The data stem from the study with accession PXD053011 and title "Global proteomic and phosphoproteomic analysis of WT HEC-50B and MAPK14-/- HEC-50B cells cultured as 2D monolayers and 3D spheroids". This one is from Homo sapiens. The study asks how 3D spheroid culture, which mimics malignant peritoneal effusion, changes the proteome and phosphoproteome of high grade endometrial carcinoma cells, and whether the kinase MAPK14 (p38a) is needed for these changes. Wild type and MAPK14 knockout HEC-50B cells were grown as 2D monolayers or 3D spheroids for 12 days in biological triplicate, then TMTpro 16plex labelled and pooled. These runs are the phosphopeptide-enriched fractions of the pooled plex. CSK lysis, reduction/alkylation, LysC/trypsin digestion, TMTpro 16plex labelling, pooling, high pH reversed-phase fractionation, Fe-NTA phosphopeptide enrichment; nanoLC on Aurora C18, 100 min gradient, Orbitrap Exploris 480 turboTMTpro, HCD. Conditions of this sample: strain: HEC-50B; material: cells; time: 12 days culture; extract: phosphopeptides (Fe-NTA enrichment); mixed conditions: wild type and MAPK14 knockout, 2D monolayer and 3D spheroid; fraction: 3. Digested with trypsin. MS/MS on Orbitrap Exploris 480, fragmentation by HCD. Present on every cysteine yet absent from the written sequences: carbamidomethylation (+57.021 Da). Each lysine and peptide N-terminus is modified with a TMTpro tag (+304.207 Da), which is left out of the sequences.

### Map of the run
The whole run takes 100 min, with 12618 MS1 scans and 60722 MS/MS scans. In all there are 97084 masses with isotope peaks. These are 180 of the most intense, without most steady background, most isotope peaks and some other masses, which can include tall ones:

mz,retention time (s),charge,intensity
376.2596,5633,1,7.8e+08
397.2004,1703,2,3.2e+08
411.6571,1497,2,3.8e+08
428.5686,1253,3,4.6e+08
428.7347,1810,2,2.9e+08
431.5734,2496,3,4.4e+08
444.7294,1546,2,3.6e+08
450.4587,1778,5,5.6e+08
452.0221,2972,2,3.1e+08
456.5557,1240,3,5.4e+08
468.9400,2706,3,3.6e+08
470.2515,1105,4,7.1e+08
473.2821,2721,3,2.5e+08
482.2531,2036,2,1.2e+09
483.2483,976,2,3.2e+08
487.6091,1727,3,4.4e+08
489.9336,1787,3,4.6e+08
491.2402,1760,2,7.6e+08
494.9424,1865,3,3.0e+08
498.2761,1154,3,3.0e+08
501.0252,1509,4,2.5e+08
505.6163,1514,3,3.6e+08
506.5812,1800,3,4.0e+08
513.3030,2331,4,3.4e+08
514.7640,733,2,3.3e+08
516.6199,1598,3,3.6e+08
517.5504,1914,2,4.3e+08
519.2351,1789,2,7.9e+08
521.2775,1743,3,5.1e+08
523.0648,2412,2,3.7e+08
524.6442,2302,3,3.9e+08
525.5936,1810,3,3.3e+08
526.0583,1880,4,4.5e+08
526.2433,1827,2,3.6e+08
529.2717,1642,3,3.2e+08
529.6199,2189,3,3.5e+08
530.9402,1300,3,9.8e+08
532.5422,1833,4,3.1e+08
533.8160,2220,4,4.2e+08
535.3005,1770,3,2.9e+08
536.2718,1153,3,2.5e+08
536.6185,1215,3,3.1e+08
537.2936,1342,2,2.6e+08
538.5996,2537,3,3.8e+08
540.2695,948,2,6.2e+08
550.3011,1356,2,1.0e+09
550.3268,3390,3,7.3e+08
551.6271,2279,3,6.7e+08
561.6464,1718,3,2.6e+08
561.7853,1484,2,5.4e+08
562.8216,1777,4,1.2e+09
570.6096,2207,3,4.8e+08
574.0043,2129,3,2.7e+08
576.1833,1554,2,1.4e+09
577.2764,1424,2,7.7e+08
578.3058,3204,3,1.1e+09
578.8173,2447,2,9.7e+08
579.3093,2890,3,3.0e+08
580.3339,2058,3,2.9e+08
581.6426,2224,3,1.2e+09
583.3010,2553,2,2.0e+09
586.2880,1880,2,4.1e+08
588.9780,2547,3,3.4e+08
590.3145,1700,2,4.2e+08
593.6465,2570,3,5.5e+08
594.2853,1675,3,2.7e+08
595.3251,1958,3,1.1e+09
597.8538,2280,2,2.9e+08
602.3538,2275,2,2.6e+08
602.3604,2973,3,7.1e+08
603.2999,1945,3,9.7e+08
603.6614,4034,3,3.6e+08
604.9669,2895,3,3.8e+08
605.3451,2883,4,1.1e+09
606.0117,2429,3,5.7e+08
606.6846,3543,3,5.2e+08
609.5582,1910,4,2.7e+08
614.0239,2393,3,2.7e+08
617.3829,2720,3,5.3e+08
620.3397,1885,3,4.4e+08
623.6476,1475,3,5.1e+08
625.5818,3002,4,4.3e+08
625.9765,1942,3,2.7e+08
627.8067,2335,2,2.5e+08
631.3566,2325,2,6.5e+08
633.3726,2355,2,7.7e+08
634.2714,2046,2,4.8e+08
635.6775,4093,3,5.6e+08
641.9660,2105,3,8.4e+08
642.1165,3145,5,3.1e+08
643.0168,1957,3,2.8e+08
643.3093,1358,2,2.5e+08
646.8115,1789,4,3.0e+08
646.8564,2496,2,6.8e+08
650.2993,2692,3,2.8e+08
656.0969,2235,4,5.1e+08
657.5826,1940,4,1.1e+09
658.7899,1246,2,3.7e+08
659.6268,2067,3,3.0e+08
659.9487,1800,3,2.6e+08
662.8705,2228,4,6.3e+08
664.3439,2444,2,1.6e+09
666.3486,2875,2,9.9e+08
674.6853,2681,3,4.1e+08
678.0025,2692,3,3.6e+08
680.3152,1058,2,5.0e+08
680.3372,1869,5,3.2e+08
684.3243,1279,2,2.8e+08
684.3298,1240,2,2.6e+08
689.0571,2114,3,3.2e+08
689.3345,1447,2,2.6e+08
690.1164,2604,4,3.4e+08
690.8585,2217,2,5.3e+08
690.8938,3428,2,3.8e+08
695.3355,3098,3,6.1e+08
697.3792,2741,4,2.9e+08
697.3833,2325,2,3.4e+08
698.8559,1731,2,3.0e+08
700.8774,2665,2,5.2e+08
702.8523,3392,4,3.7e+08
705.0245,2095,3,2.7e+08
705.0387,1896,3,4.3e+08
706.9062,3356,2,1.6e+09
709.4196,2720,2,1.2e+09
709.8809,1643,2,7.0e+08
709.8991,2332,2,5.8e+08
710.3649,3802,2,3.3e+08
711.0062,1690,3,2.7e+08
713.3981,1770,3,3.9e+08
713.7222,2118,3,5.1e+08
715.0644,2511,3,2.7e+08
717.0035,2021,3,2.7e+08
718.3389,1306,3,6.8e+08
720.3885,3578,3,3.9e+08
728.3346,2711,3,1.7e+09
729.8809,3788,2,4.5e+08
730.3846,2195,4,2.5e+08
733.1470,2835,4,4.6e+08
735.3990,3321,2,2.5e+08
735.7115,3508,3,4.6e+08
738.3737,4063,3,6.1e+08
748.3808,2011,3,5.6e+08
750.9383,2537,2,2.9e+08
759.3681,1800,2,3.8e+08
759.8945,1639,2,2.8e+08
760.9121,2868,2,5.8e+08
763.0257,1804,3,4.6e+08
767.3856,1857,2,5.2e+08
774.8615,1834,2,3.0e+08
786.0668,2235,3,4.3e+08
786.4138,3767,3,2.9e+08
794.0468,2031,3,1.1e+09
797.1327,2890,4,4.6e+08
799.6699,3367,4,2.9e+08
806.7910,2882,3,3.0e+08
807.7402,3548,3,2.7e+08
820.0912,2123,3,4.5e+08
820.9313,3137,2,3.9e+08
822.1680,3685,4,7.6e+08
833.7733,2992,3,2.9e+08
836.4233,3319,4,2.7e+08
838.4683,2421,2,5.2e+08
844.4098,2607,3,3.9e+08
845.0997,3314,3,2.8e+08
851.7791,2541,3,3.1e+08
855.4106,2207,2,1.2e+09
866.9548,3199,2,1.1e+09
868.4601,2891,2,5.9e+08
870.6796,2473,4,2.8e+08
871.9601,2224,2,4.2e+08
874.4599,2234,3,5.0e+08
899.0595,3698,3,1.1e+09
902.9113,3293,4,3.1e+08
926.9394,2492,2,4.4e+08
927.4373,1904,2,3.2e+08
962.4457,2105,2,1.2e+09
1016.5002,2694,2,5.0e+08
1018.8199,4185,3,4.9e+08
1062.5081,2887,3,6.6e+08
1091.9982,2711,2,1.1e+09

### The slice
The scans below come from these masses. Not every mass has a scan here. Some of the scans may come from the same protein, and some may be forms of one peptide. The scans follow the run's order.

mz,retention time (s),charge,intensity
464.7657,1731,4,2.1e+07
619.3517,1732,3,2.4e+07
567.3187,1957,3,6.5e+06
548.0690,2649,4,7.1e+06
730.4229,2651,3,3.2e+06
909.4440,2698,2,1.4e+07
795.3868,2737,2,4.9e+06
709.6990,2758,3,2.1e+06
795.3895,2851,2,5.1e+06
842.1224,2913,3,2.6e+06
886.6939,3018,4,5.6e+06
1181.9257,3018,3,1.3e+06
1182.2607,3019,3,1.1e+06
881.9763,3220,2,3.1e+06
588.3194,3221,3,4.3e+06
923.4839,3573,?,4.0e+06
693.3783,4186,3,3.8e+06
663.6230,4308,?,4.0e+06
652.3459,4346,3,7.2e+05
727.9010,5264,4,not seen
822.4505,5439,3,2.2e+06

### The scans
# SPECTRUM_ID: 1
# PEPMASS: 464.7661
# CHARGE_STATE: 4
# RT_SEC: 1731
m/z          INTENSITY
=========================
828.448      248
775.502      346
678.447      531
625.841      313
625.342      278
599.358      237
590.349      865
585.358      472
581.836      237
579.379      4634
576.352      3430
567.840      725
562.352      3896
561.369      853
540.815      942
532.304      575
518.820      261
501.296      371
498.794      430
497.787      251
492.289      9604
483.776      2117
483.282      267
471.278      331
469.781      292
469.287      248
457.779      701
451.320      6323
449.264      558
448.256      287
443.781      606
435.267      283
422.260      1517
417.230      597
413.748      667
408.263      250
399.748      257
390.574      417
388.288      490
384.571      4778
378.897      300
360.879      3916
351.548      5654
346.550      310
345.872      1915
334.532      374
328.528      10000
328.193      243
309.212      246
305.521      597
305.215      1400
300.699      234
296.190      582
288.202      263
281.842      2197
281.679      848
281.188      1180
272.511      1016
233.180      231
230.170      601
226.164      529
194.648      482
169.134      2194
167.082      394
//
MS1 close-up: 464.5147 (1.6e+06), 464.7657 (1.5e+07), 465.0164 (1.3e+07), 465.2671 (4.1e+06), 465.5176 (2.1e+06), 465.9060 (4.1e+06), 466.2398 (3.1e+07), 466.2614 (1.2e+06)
Best match: RRPEAS[Phospho]PVQK
P(correct): 0.99
From: MAP7 domain-containing protein 1 (MAP7D1, Q3KQU3)
Annotated peaks: 451.320 [y1]; 226.164 [y1^2]; 579.379 [y2]; 678.447 [y3]; 775.502 [y4]; 309.212 [b2^2]; 422.260 [b4^2]; 281.842 [b4^3]; 457.779 [b5^2]; 305.521 [b5^3]; 561.369 [y2-18]; 562.352 [y2-17]; 281.679 [y2-17^2]; 300.699 [b2-17^2]; 413.748 [b4-17^2]; 449.264 [b5-17^2]; 492.289 [b6-98^2]; 540.815 [b7-98^2]; 590.349 [b8-98^2]; 305.215 [tag ion]

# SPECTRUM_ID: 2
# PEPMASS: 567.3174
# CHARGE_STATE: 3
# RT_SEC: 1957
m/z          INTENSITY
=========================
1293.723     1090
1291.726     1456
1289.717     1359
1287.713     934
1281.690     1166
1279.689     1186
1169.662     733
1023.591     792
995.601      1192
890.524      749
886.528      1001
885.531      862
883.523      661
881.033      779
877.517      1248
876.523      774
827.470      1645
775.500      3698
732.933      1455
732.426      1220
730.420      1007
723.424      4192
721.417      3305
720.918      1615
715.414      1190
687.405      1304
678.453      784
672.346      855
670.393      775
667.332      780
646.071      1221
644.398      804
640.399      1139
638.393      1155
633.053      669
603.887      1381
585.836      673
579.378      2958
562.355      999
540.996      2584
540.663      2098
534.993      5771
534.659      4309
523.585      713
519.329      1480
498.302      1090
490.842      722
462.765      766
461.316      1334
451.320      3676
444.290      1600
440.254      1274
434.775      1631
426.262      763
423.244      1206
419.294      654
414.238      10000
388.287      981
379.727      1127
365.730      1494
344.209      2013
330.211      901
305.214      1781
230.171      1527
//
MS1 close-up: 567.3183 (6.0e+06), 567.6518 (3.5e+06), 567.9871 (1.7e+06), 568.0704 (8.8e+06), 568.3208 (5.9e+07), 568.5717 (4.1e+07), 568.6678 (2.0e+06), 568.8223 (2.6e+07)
Relative to scan 1, the neutral mass is about 156.10 Da lighter. Recurring here: scan 1's y1, y2, y3 and y4. Moved by the same mass, divided by the ion's charge: that scan's b4^2 to 344.209 (b3^2 here), b5^2 to 379.727 (b4^2 here).
Best match: RPEAS[Phospho]PVQK
P(correct): 0.99
From: MAP7 domain-containing protein 1 (MAP7D1, Q3KQU3)
Annotated peaks: 451.320 [y1]; 579.378 [y2]; 678.453 [y3]; 775.500 [y4]; 461.316 [b1]; 687.405 [b3]; 344.209 [b3^2]; 379.727 [b4^2]; 562.355 [y2-17]; 827.470 [b5-98]; 414.238 [b5-98^2]; 462.765 [b6-98^2]; 1023.591 [b7-98]; 534.659 [precursor-98^3]; 305.214 [tag ion]; 534.993 [precursor-98^3+i]

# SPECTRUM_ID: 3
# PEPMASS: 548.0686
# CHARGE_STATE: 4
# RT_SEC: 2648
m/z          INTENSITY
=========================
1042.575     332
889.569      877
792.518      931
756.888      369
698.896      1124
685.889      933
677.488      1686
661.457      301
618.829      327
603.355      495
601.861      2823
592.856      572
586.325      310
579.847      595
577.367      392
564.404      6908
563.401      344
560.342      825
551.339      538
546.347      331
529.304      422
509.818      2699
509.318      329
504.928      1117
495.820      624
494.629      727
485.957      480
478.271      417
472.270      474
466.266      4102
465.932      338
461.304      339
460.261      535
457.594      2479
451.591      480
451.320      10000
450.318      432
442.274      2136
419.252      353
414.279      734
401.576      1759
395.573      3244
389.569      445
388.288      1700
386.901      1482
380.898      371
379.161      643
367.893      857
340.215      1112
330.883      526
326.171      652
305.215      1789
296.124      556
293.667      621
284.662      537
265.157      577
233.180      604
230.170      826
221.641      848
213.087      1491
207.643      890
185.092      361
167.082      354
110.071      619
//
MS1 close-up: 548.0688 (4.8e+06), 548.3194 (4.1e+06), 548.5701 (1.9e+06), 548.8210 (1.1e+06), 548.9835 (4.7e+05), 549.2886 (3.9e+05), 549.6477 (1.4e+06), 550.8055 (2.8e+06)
Best match: HSGKTT[Phospho]PDIIK
P(correct): 0.85
Close rivals: HSGKT[Phospho]TPDIIK 0.15
From: Treslin (TICRR, Q7Z2Z1)
Annotated peaks (top candidate): 451.320 [y1]; 564.404 [y2]; 677.488 [y3]; 792.518 [y4]; 889.569 [y5]; 442.274 [b1]; 221.641 [b1^2]; 529.304 [b2]; 265.157 [b2^2]; 586.325 [b3]; 293.667 [b3^2]; 509.818 [b4^2]; 340.215 [b4^3]; 560.342 [b5^2]; 756.888 [b8^2]; 504.928 [b8^3]; 284.662 [b3-18^2]; 551.339 [b5-18^2]; 601.861 [b6-98^2]; 414.279 [a1]; 185.092 [int PD-28]; 213.087 [int PD]; 326.171 [int PDI]; 577.367 [int SGK]; 110.071 [immonium H]; 305.215 [tag ion]

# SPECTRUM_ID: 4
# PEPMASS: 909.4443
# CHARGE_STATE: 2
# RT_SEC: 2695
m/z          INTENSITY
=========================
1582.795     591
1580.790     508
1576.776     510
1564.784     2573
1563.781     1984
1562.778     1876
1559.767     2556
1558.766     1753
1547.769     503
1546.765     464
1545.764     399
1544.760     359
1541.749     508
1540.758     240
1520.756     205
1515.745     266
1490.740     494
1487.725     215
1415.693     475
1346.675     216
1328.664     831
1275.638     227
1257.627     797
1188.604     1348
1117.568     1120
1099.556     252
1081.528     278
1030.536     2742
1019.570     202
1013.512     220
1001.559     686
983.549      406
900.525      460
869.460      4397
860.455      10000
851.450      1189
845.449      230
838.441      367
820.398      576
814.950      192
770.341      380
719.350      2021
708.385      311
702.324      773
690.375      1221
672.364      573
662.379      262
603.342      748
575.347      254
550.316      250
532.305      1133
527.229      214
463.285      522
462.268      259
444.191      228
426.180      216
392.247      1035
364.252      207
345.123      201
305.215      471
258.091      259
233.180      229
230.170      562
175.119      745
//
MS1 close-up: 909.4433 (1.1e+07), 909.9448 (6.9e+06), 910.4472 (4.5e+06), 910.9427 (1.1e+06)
Best match: SAS[Phospho]ASPLTPCSVTR
P(correct): 0.98
From: MAP7 domain-containing protein 1 (MAP7D1, Q3KQU3)
Annotated peaks: 175.119 [y1]; 462.268 [y4]; 719.350 [y6]; 820.398 [y7]; 1030.536 [y9]; 1117.568 [y10]; 1188.604 [y11]; 392.247 [b1]; 463.285 [b2]; 702.324 [y6-17]; 1013.512 [y9-17]; 1257.627 [y12-98]; 1328.664 [y13-98]; 532.305 [b3-98]; 603.342 [b4-98]; 690.375 [b5-98]; 770.341 [b5-18]; 1001.559 [b8-98]; 1081.528 [b8-18]; 364.252 [a1]; 860.455 [precursor-98^2]; 258.091 [int PC]; 345.123 [int PCS]; 444.191 [int PCSV]; 305.215 [tag ion]

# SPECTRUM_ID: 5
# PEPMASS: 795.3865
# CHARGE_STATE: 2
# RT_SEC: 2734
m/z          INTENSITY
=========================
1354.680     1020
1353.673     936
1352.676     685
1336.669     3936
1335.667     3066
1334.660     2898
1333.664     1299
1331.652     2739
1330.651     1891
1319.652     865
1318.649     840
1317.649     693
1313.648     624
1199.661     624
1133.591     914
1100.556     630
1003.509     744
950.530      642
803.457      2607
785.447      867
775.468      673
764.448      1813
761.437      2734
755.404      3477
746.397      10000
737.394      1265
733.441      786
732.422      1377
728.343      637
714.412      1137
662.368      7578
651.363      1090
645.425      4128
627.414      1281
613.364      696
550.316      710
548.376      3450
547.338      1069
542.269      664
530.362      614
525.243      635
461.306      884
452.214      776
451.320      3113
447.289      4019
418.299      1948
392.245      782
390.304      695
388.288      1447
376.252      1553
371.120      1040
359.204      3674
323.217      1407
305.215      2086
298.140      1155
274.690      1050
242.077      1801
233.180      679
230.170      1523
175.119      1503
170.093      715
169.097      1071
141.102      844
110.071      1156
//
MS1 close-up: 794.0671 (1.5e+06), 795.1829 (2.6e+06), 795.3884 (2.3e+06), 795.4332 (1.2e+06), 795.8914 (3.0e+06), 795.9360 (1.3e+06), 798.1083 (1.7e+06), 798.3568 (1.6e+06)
Best match: SSATLWNS[Phospho]PSR
P(correct): 0.99
From: MAP7 domain-containing protein 1 (MAP7D1, Q3KQU3)
Annotated peaks: 175.119 [y1]; 359.204 [y3]; 392.245 [b1]; 550.316 [b3]; 651.363 [b4]; 764.448 [b5]; 950.530 [b6]; 542.269 [y5-98]; 728.343 [y6-98]; 1100.556 [y10-98]; 1133.591 [b8-98]; 746.397 [precursor-98^2]; 305.215 [tag ion]

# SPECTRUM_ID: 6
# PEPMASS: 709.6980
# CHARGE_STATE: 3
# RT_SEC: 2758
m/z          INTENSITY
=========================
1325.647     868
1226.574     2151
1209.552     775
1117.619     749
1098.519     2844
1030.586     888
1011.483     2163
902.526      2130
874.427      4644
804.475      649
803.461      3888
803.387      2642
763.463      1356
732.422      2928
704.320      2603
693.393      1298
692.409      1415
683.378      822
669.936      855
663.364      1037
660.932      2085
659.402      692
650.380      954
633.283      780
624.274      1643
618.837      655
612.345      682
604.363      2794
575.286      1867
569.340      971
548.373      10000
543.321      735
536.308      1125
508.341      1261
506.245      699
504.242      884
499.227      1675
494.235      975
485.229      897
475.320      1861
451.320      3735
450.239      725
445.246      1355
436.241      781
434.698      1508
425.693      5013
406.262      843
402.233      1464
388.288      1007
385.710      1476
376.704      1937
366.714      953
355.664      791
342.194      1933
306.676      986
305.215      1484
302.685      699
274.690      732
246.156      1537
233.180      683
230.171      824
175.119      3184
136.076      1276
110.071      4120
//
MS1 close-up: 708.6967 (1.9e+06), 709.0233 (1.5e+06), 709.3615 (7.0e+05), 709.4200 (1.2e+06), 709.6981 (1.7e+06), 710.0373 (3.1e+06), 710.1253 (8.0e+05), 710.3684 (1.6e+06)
Best match: THS[Phospho]ASFYSVSQPK
P(correct): 0.99
From: Treslin (TICRR, Q7Z2Z1)
Annotated peaks: 451.320 [y1]; 548.373 [y2]; 274.690 [y2^2]; 763.463 [y4]; 406.262 [b1]; 543.321 [b2]; 355.664 [b3^2]; 434.698 [b5^2]; 633.283 [b8^2]; 659.402 [y3-17]; 612.345 [b3-98]; 306.676 [b3-98^2]; 683.378 [b4-98]; 342.194 [b4-98^2]; 385.710 [b5-98^2]; 425.693 [b5-18^2]; 499.227 [b6-18^2]; 624.274 [b8-18^2]; 110.071 [immonium H]; 136.076 [immonium Y]; 305.215 [tag ion]

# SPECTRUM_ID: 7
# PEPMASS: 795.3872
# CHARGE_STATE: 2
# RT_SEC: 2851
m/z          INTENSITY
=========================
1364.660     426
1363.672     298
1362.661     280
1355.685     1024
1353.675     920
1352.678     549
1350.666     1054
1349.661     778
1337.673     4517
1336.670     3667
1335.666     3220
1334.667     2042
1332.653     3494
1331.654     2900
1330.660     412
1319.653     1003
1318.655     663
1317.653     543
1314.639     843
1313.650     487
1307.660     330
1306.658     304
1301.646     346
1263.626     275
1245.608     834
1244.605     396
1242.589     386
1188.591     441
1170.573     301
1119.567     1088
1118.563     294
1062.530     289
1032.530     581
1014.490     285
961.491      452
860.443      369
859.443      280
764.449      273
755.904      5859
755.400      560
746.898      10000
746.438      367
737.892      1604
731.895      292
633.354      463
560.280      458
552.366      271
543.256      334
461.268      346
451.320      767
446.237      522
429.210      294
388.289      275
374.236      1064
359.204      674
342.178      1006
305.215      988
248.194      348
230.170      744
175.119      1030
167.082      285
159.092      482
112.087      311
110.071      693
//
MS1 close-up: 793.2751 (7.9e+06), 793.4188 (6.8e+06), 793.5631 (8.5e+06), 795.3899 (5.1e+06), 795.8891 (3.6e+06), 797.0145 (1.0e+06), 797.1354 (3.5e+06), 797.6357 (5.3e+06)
Best match: S[Phospho]SATLWNSPSR
P(correct): 0.90
From: MAP7 domain-containing protein 1 (MAP7D1, Q3KQU3)
Annotated peaks: 175.119 [y1]; 359.204 [y3]; 446.237 [y4]; 560.280 [y5]; 859.443 [y7]; 1118.563 [y10]; 342.178 [y3-17]; 429.210 [y4-17]; 543.256 [y5-17]; 461.268 [b2-98]; 633.354 [b4-98]; 746.438 [b5-98]; 112.087 [immonium R-17]; 159.092 [immonium W]; 305.215 [tag ion]

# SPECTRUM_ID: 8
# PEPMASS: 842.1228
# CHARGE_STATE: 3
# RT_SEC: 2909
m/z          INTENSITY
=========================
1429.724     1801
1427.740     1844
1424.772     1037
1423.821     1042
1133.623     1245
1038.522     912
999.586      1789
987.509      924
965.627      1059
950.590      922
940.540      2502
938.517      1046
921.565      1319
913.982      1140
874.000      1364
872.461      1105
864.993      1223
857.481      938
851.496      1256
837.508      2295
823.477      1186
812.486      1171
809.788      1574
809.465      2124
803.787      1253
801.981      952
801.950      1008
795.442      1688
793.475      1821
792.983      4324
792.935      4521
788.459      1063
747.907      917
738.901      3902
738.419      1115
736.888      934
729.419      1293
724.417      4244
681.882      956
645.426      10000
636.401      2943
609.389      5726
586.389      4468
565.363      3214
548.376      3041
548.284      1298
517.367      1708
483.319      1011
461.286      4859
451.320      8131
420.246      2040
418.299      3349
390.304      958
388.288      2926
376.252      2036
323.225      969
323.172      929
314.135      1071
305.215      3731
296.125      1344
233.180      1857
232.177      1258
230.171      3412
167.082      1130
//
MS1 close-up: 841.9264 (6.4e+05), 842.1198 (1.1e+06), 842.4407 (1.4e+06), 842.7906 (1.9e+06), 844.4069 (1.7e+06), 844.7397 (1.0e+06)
Best match: DKS[Phospho]PESQNLIDGTK
P(correct): 0.98
From: Zinc finger protein 532 (ZNF532, Q9HCE3)
Annotated peaks: 451.320 [y1]; 609.389 [y3]; 724.417 [y4]; 837.508 [y5]; 950.590 [y6]; 420.246 [b1]; 921.565 [b3-98]; 461.286 [b3-98^2]; 681.882 [b7-98^2]; 738.901 [b8-98^2]; 795.442 [b9-98^2]; 809.465 [precursor-98^3]; 296.125 [int PES-18]; 314.135 [int PES]; 305.215 [tag ion]

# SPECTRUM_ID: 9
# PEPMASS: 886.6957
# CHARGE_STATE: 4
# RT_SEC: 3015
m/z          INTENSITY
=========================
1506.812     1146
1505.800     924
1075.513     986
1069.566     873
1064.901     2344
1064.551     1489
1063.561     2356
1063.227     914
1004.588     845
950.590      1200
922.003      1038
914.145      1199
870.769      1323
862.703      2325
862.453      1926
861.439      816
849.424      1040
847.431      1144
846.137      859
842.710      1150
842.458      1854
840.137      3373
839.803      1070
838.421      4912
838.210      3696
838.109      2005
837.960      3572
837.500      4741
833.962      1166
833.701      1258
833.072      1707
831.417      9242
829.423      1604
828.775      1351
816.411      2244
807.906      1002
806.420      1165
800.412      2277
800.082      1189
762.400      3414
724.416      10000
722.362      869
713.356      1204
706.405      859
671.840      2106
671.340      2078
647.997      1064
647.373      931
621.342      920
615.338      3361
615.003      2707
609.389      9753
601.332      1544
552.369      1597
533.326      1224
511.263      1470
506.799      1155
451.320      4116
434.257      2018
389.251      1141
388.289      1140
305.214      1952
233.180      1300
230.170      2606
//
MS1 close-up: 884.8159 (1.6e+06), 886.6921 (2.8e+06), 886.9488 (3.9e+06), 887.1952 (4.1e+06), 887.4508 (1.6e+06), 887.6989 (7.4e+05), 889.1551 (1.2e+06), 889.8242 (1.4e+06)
Against scan 8, this peptide measures about 1019.41 Da heavier. Recurring here: scan 8's y1, y3, y4, y5 and y6.
Best match: EVNDS[Phospho]PRAADKS[Phospho]PESQNLIDGTK
P(correct): 0.95
From: Zinc finger protein 532 (ZNF532, Q9HCE3)
Annotated peaks: 451.320 [y1]; 552.369 [y2]; 609.389 [y3]; 724.416 [y4]; 837.500 [y5]; 950.590 [y6]; 1505.800 [y11]; 434.257 [b1]; 533.326 [b2]; 647.373 [b3]; 762.400 [b4]; 706.405 [y4-18]; 831.417 [b5-98]; 671.340 [b10-98^2]; 511.263 [int PRAAD]; 305.214 [tag ion]; 671.840 [b10-98^2+i]; 1506.812 [y11+i]

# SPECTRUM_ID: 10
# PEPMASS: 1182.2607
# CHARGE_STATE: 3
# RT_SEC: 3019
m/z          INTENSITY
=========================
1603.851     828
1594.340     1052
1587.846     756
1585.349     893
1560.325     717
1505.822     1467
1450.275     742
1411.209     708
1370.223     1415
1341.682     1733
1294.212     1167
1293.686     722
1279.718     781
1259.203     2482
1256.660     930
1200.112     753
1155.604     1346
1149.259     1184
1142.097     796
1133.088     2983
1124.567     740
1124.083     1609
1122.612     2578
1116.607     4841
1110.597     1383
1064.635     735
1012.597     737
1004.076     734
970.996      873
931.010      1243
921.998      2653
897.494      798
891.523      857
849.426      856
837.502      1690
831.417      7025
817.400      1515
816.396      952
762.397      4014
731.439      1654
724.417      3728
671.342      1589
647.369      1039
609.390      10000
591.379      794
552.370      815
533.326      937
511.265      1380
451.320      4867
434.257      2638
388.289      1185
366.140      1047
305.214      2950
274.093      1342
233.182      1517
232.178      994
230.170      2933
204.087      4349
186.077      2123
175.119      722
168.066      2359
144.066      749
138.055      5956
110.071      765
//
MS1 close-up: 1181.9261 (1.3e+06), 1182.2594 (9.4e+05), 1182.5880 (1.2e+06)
Best match: EVNDS[Phospho]PRAADKS[Phospho]PESQNLIDGTK isolated at M+1
P(correct): 0.99
From: Zinc finger protein 532 (ZNF532, Q9HCE3)
Annotated peaks: 451.320 [y1]; 552.370 [y2]; 609.390 [y3]; 724.417 [y4]; 837.502 [y5]; 1064.635 [y7]; 1279.718 [y9]; 1505.822 [y11]; 434.257 [b1]; 533.326 [b2]; 647.369 [b3]; 762.397 [b4]; 591.379 [y3-18]; 1004.076 [y13-98^2]; 1259.203 [y18-98^2]; 831.417 [b5-98]; 1155.604 [b8-98]; 1341.682 [b10-98]; 671.342 [b10-98^2]; 970.996 [b12-98^2]; 1149.259 [precursor-98^3]; 511.265 [int PRAAD]; 305.214 [tag ion]

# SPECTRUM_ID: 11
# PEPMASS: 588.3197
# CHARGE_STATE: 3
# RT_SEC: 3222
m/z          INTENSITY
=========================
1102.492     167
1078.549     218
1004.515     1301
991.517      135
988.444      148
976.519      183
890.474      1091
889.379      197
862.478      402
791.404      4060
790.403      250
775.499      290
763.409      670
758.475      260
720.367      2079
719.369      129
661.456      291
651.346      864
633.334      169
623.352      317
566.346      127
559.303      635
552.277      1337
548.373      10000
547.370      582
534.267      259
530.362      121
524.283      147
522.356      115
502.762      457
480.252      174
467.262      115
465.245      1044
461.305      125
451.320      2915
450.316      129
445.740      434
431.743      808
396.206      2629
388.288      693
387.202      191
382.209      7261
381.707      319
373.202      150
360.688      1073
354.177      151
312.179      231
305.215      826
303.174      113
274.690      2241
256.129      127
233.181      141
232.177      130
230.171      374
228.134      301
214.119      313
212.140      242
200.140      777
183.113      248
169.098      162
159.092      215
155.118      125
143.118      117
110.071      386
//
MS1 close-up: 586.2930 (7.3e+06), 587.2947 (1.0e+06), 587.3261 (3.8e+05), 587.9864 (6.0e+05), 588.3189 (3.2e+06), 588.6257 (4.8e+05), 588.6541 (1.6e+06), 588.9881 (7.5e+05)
Best match: CSVS[Phospho]AVNLPK
P(correct): 0.99
From: MAP7 domain-containing protein 1 (MAP7D1, Q3KQU3)
Annotated peaks: 451.320 [y1]; 548.373 [y2]; 274.690 [y2^2]; 661.456 [y3]; 775.499 [y4]; 465.245 [b1]; 552.277 [b2]; 651.346 [b3]; 889.379 [b5]; 988.444 [b6]; 1102.492 [b7]; 530.362 [y2-18]; 758.475 [y4-17]; 534.267 [b2-18]; 633.334 [b3-18]; 720.367 [b4-98]; 791.404 [b5-98]; 890.474 [b6-98]; 1004.515 [b7-98]; 524.283 [a2]; 623.352 [a3]; 200.140 [int NL-28]; 214.119 [int VN]; 228.134 [int NL]; 305.215 [tag ion]

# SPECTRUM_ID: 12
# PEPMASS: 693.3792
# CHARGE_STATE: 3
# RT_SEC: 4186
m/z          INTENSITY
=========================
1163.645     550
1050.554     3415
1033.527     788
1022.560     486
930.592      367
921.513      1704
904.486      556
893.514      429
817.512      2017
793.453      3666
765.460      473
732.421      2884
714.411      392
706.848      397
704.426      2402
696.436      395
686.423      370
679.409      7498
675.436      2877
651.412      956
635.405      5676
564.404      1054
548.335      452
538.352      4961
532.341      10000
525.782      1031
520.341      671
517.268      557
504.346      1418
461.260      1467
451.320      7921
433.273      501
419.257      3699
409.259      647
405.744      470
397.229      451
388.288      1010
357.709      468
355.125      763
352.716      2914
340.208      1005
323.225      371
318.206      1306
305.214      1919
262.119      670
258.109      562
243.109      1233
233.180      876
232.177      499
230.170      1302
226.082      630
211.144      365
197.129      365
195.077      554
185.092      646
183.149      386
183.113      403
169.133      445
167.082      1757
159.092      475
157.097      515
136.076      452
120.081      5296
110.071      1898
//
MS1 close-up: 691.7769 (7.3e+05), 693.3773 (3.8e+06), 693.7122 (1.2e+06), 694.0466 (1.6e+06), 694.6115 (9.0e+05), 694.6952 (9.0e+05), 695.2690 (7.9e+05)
Best match: NLFNQELLS[Phospho]PSK
P(correct): 0.99
From: Treslin (TICRR, Q7Z2Z1)
Annotated peaks: 451.320 [y1]; 538.352 [y2]; 635.405 [y3]; 318.206 [y3^2]; 419.257 [b1]; 532.341 [b2]; 679.409 [b3]; 793.453 [b4]; 921.513 [b5]; 1050.554 [b6]; 1163.645 [b7]; 520.341 [y2-18]; 704.426 [y4-98]; 352.716 [y4-98^2]; 817.512 [y5-98]; 409.259 [y5-98^2]; 930.592 [y6-98]; 904.486 [b5-17]; 1033.527 [b6-17]; 504.346 [a2]; 651.412 [a3]; 765.460 [a4]; 893.514 [a5]; 1022.560 [a6]; 157.097 [int PS-28]; 167.082 [int PS-18]; 185.092 [int PS]; 243.109 [int NQ]; 258.109 [int QE]; 262.119 [int FN]; 120.081 [immonium F]; 305.214 [tag ion]

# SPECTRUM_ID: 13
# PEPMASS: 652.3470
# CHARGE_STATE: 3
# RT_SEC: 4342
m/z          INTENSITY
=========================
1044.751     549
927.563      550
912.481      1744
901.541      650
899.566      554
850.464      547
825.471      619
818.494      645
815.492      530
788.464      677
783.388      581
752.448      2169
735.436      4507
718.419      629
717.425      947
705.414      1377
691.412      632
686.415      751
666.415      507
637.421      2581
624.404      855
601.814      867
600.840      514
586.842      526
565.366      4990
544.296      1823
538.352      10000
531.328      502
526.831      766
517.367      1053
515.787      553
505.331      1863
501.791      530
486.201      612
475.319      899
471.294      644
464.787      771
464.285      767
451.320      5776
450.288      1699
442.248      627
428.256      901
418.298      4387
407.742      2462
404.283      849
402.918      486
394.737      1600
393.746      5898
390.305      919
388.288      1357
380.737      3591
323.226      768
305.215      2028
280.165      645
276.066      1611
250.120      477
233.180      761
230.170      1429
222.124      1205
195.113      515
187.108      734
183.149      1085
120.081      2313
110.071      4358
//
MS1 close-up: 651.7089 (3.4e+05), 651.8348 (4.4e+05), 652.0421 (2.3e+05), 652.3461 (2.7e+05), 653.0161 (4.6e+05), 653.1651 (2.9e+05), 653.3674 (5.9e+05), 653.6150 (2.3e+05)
Best match: LFTS[Phospho]PLCDVSK
P(correct): 0.99
From: Treslin (TICRR, Q7Z2Z1)
Annotated peaks: 451.320 [y1]; 538.352 [y2]; 637.421 [y3]; 752.448 [y4]; 912.481 [y5]; 418.298 [b1]; 565.366 [b2]; 666.415 [b3]; 735.436 [b4-98]; 390.305 [a1]; 187.108 [int VS]; 276.066 [int CD]; 486.201 [int PLCD]; 120.081 [immonium F]; 305.215 [tag ion]

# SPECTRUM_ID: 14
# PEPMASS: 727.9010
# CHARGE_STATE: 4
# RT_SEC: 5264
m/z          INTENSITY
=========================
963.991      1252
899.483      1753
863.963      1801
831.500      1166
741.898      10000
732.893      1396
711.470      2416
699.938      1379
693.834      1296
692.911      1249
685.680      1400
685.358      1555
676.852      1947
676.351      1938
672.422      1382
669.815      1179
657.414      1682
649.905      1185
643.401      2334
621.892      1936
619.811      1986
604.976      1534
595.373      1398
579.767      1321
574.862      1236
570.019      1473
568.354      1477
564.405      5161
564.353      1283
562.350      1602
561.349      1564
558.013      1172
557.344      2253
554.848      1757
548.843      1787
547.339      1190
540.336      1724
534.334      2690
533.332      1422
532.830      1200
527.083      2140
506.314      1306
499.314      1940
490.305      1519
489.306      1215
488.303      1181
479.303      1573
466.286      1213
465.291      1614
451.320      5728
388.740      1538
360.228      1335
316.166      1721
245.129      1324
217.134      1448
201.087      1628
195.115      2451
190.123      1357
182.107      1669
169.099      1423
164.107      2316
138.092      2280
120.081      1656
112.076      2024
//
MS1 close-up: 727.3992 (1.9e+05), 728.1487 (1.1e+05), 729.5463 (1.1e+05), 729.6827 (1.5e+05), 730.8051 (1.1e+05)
Best match: SLSRT[Phospho]PETLLPFAEAEAFLK
P(correct): 0.40
Close rivals: SLS[Phospho]RTPETLLPFAEAEAFLK 0.20; S[Phospho]LSRTPETLLPFAEAEAFLK 0.15; SLSRTPET[Phospho]LLPFAEAEAFLK 0.10
From: MAP7 domain-containing protein 1 (MAP7D1, Q3KQU3)
Annotated peaks (top candidate): 451.320 [y1]; 564.405 [y2]; 711.470 [y3]; 685.358 [b9^2]; 741.898 [b10^2]; 863.963 [b12^2]; 899.483 [b13^2]; 963.991 [b14^2]; 831.500 [b5-98]; 619.811 [b8-18^2]; 676.351 [b9-18^2]; 676.852 [b9-17^2]; 692.911 [b10-98^2]; 732.893 [b10-18^2]; 316.166 [int PFA]; 120.081 [immonium F]

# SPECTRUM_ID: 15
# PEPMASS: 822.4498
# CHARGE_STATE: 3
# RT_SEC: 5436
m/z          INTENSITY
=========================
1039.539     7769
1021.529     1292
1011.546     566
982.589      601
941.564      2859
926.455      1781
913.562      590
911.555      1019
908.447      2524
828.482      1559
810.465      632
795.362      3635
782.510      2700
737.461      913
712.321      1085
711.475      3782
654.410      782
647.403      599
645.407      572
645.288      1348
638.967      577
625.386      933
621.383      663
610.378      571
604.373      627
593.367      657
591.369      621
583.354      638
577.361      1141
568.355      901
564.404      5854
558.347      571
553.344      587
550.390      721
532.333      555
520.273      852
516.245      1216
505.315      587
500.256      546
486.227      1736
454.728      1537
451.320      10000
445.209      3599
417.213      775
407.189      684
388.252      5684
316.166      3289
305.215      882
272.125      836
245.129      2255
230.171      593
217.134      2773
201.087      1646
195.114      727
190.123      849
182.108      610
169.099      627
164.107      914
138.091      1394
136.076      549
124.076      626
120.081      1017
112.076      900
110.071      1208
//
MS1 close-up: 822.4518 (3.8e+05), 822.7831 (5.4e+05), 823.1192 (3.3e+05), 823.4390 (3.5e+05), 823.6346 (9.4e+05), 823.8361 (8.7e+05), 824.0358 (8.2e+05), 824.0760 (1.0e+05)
Best match: T[Phospho]PETLLPFAEAEAFLK
P(correct): 0.99
From: MAP7 domain-containing protein 1 (MAP7D1, Q3KQU3)
Annotated peaks: 451.320 [y1]; 564.404 [y2]; 711.475 [y3]; 782.510 [y4]; 911.555 [y5]; 982.589 [y6]; 486.227 [b1]; 712.321 [b3]; 926.455 [b5]; 1039.539 [b6]; 795.362 [b4-18]; 828.482 [b5-98]; 908.447 [b5-18]; 941.564 [b6-98]; 1021.529 [b6-18]; 1011.546 [a6]; 201.087 [int AE]; 217.134 [int PF-28]; 245.129 [int PF]; 272.125 [int AEA]; 316.166 [int PFA]; 445.209 [int PFAE]; 516.245 [int PFAEA]; 645.288 [int PFAEAE]; 120.081 [immonium F]; 305.215 [tag ion]

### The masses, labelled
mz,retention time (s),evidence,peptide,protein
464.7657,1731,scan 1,RRPEAS[Phospho]PVQK,MAP7D1
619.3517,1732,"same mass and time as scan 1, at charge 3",RRPEAS[Phospho]PVQK,MAP7D1
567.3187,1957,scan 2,RPEAS[Phospho]PVQK,MAP7D1
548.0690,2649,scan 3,HSGKTT[Phospho]PDIIK (site uncertain),TICRR
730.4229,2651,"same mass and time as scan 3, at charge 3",HSGKTT[Phospho]PDIIK (site uncertain),TICRR
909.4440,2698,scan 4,SAS[Phospho]ASPLTPCSVTR,MAP7D1
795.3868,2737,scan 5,SSATLWNS[Phospho]PSR,MAP7D1
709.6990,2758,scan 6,THS[Phospho]ASFYSVSQPK,TICRR
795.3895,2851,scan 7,S[Phospho]SATLWNSPSR,MAP7D1
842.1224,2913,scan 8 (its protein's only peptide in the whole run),DKS[Phospho]PESQNLIDGTK,ZNF532 (rests on one peptide)
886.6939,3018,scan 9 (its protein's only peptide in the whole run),EVNDS[Phospho]PRAADKS[Phospho]PESQNLIDGTK,ZNF532 (rests on one peptide)
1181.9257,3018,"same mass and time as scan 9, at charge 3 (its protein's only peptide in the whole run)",EVNDS[Phospho]PRAADKS[Phospho]PESQNLIDGTK,ZNF532 (rests on one peptide)
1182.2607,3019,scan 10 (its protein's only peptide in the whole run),EVNDS[Phospho]PRAADKS[Phospho]PESQNLIDGTK isolated at M+1,ZNF532 (rests on one peptide)
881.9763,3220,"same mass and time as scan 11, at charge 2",CSVS[Phospho]AVNLPK,MAP7D1
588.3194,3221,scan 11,CSVS[Phospho]AVNLPK,MAP7D1
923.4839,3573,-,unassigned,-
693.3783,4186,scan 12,NLFNQELLS[Phospho]PSK,TICRR
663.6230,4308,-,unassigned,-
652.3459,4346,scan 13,LFTS[Phospho]PLCDVSK,TICRR
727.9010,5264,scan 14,SLSRT[Phospho]PETLLPFAEAEAFLK (site uncertain),MAP7D1
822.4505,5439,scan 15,T[Phospho]PETLLPFAEAEAFLK,MAP7D1

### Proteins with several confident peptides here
- Scans 1, 2, 4, 5, 7, 11, 14 and 15: 7 peptides of MAP7 domain-containing protein 1 (MAP7D1, Q3KQU3). These scans cover residues 251-260, 273-283, 364-377, 405-414 and 809-828 of its 841 residues.
- Scans 3, 6, 12 and 13: 4 peptides of Treslin (TICRR, Q7Z2Z1). These scans cover residues 915-926, 1024-1036, 1311-1321 and 1673-1683 of its 1910 residues.
- Scans 8, 9 and 10: 2 peptides of Zinc finger protein 532 (ZNF532, Q9HCE3). These scans cover residues 303-325 of its 1301 residues.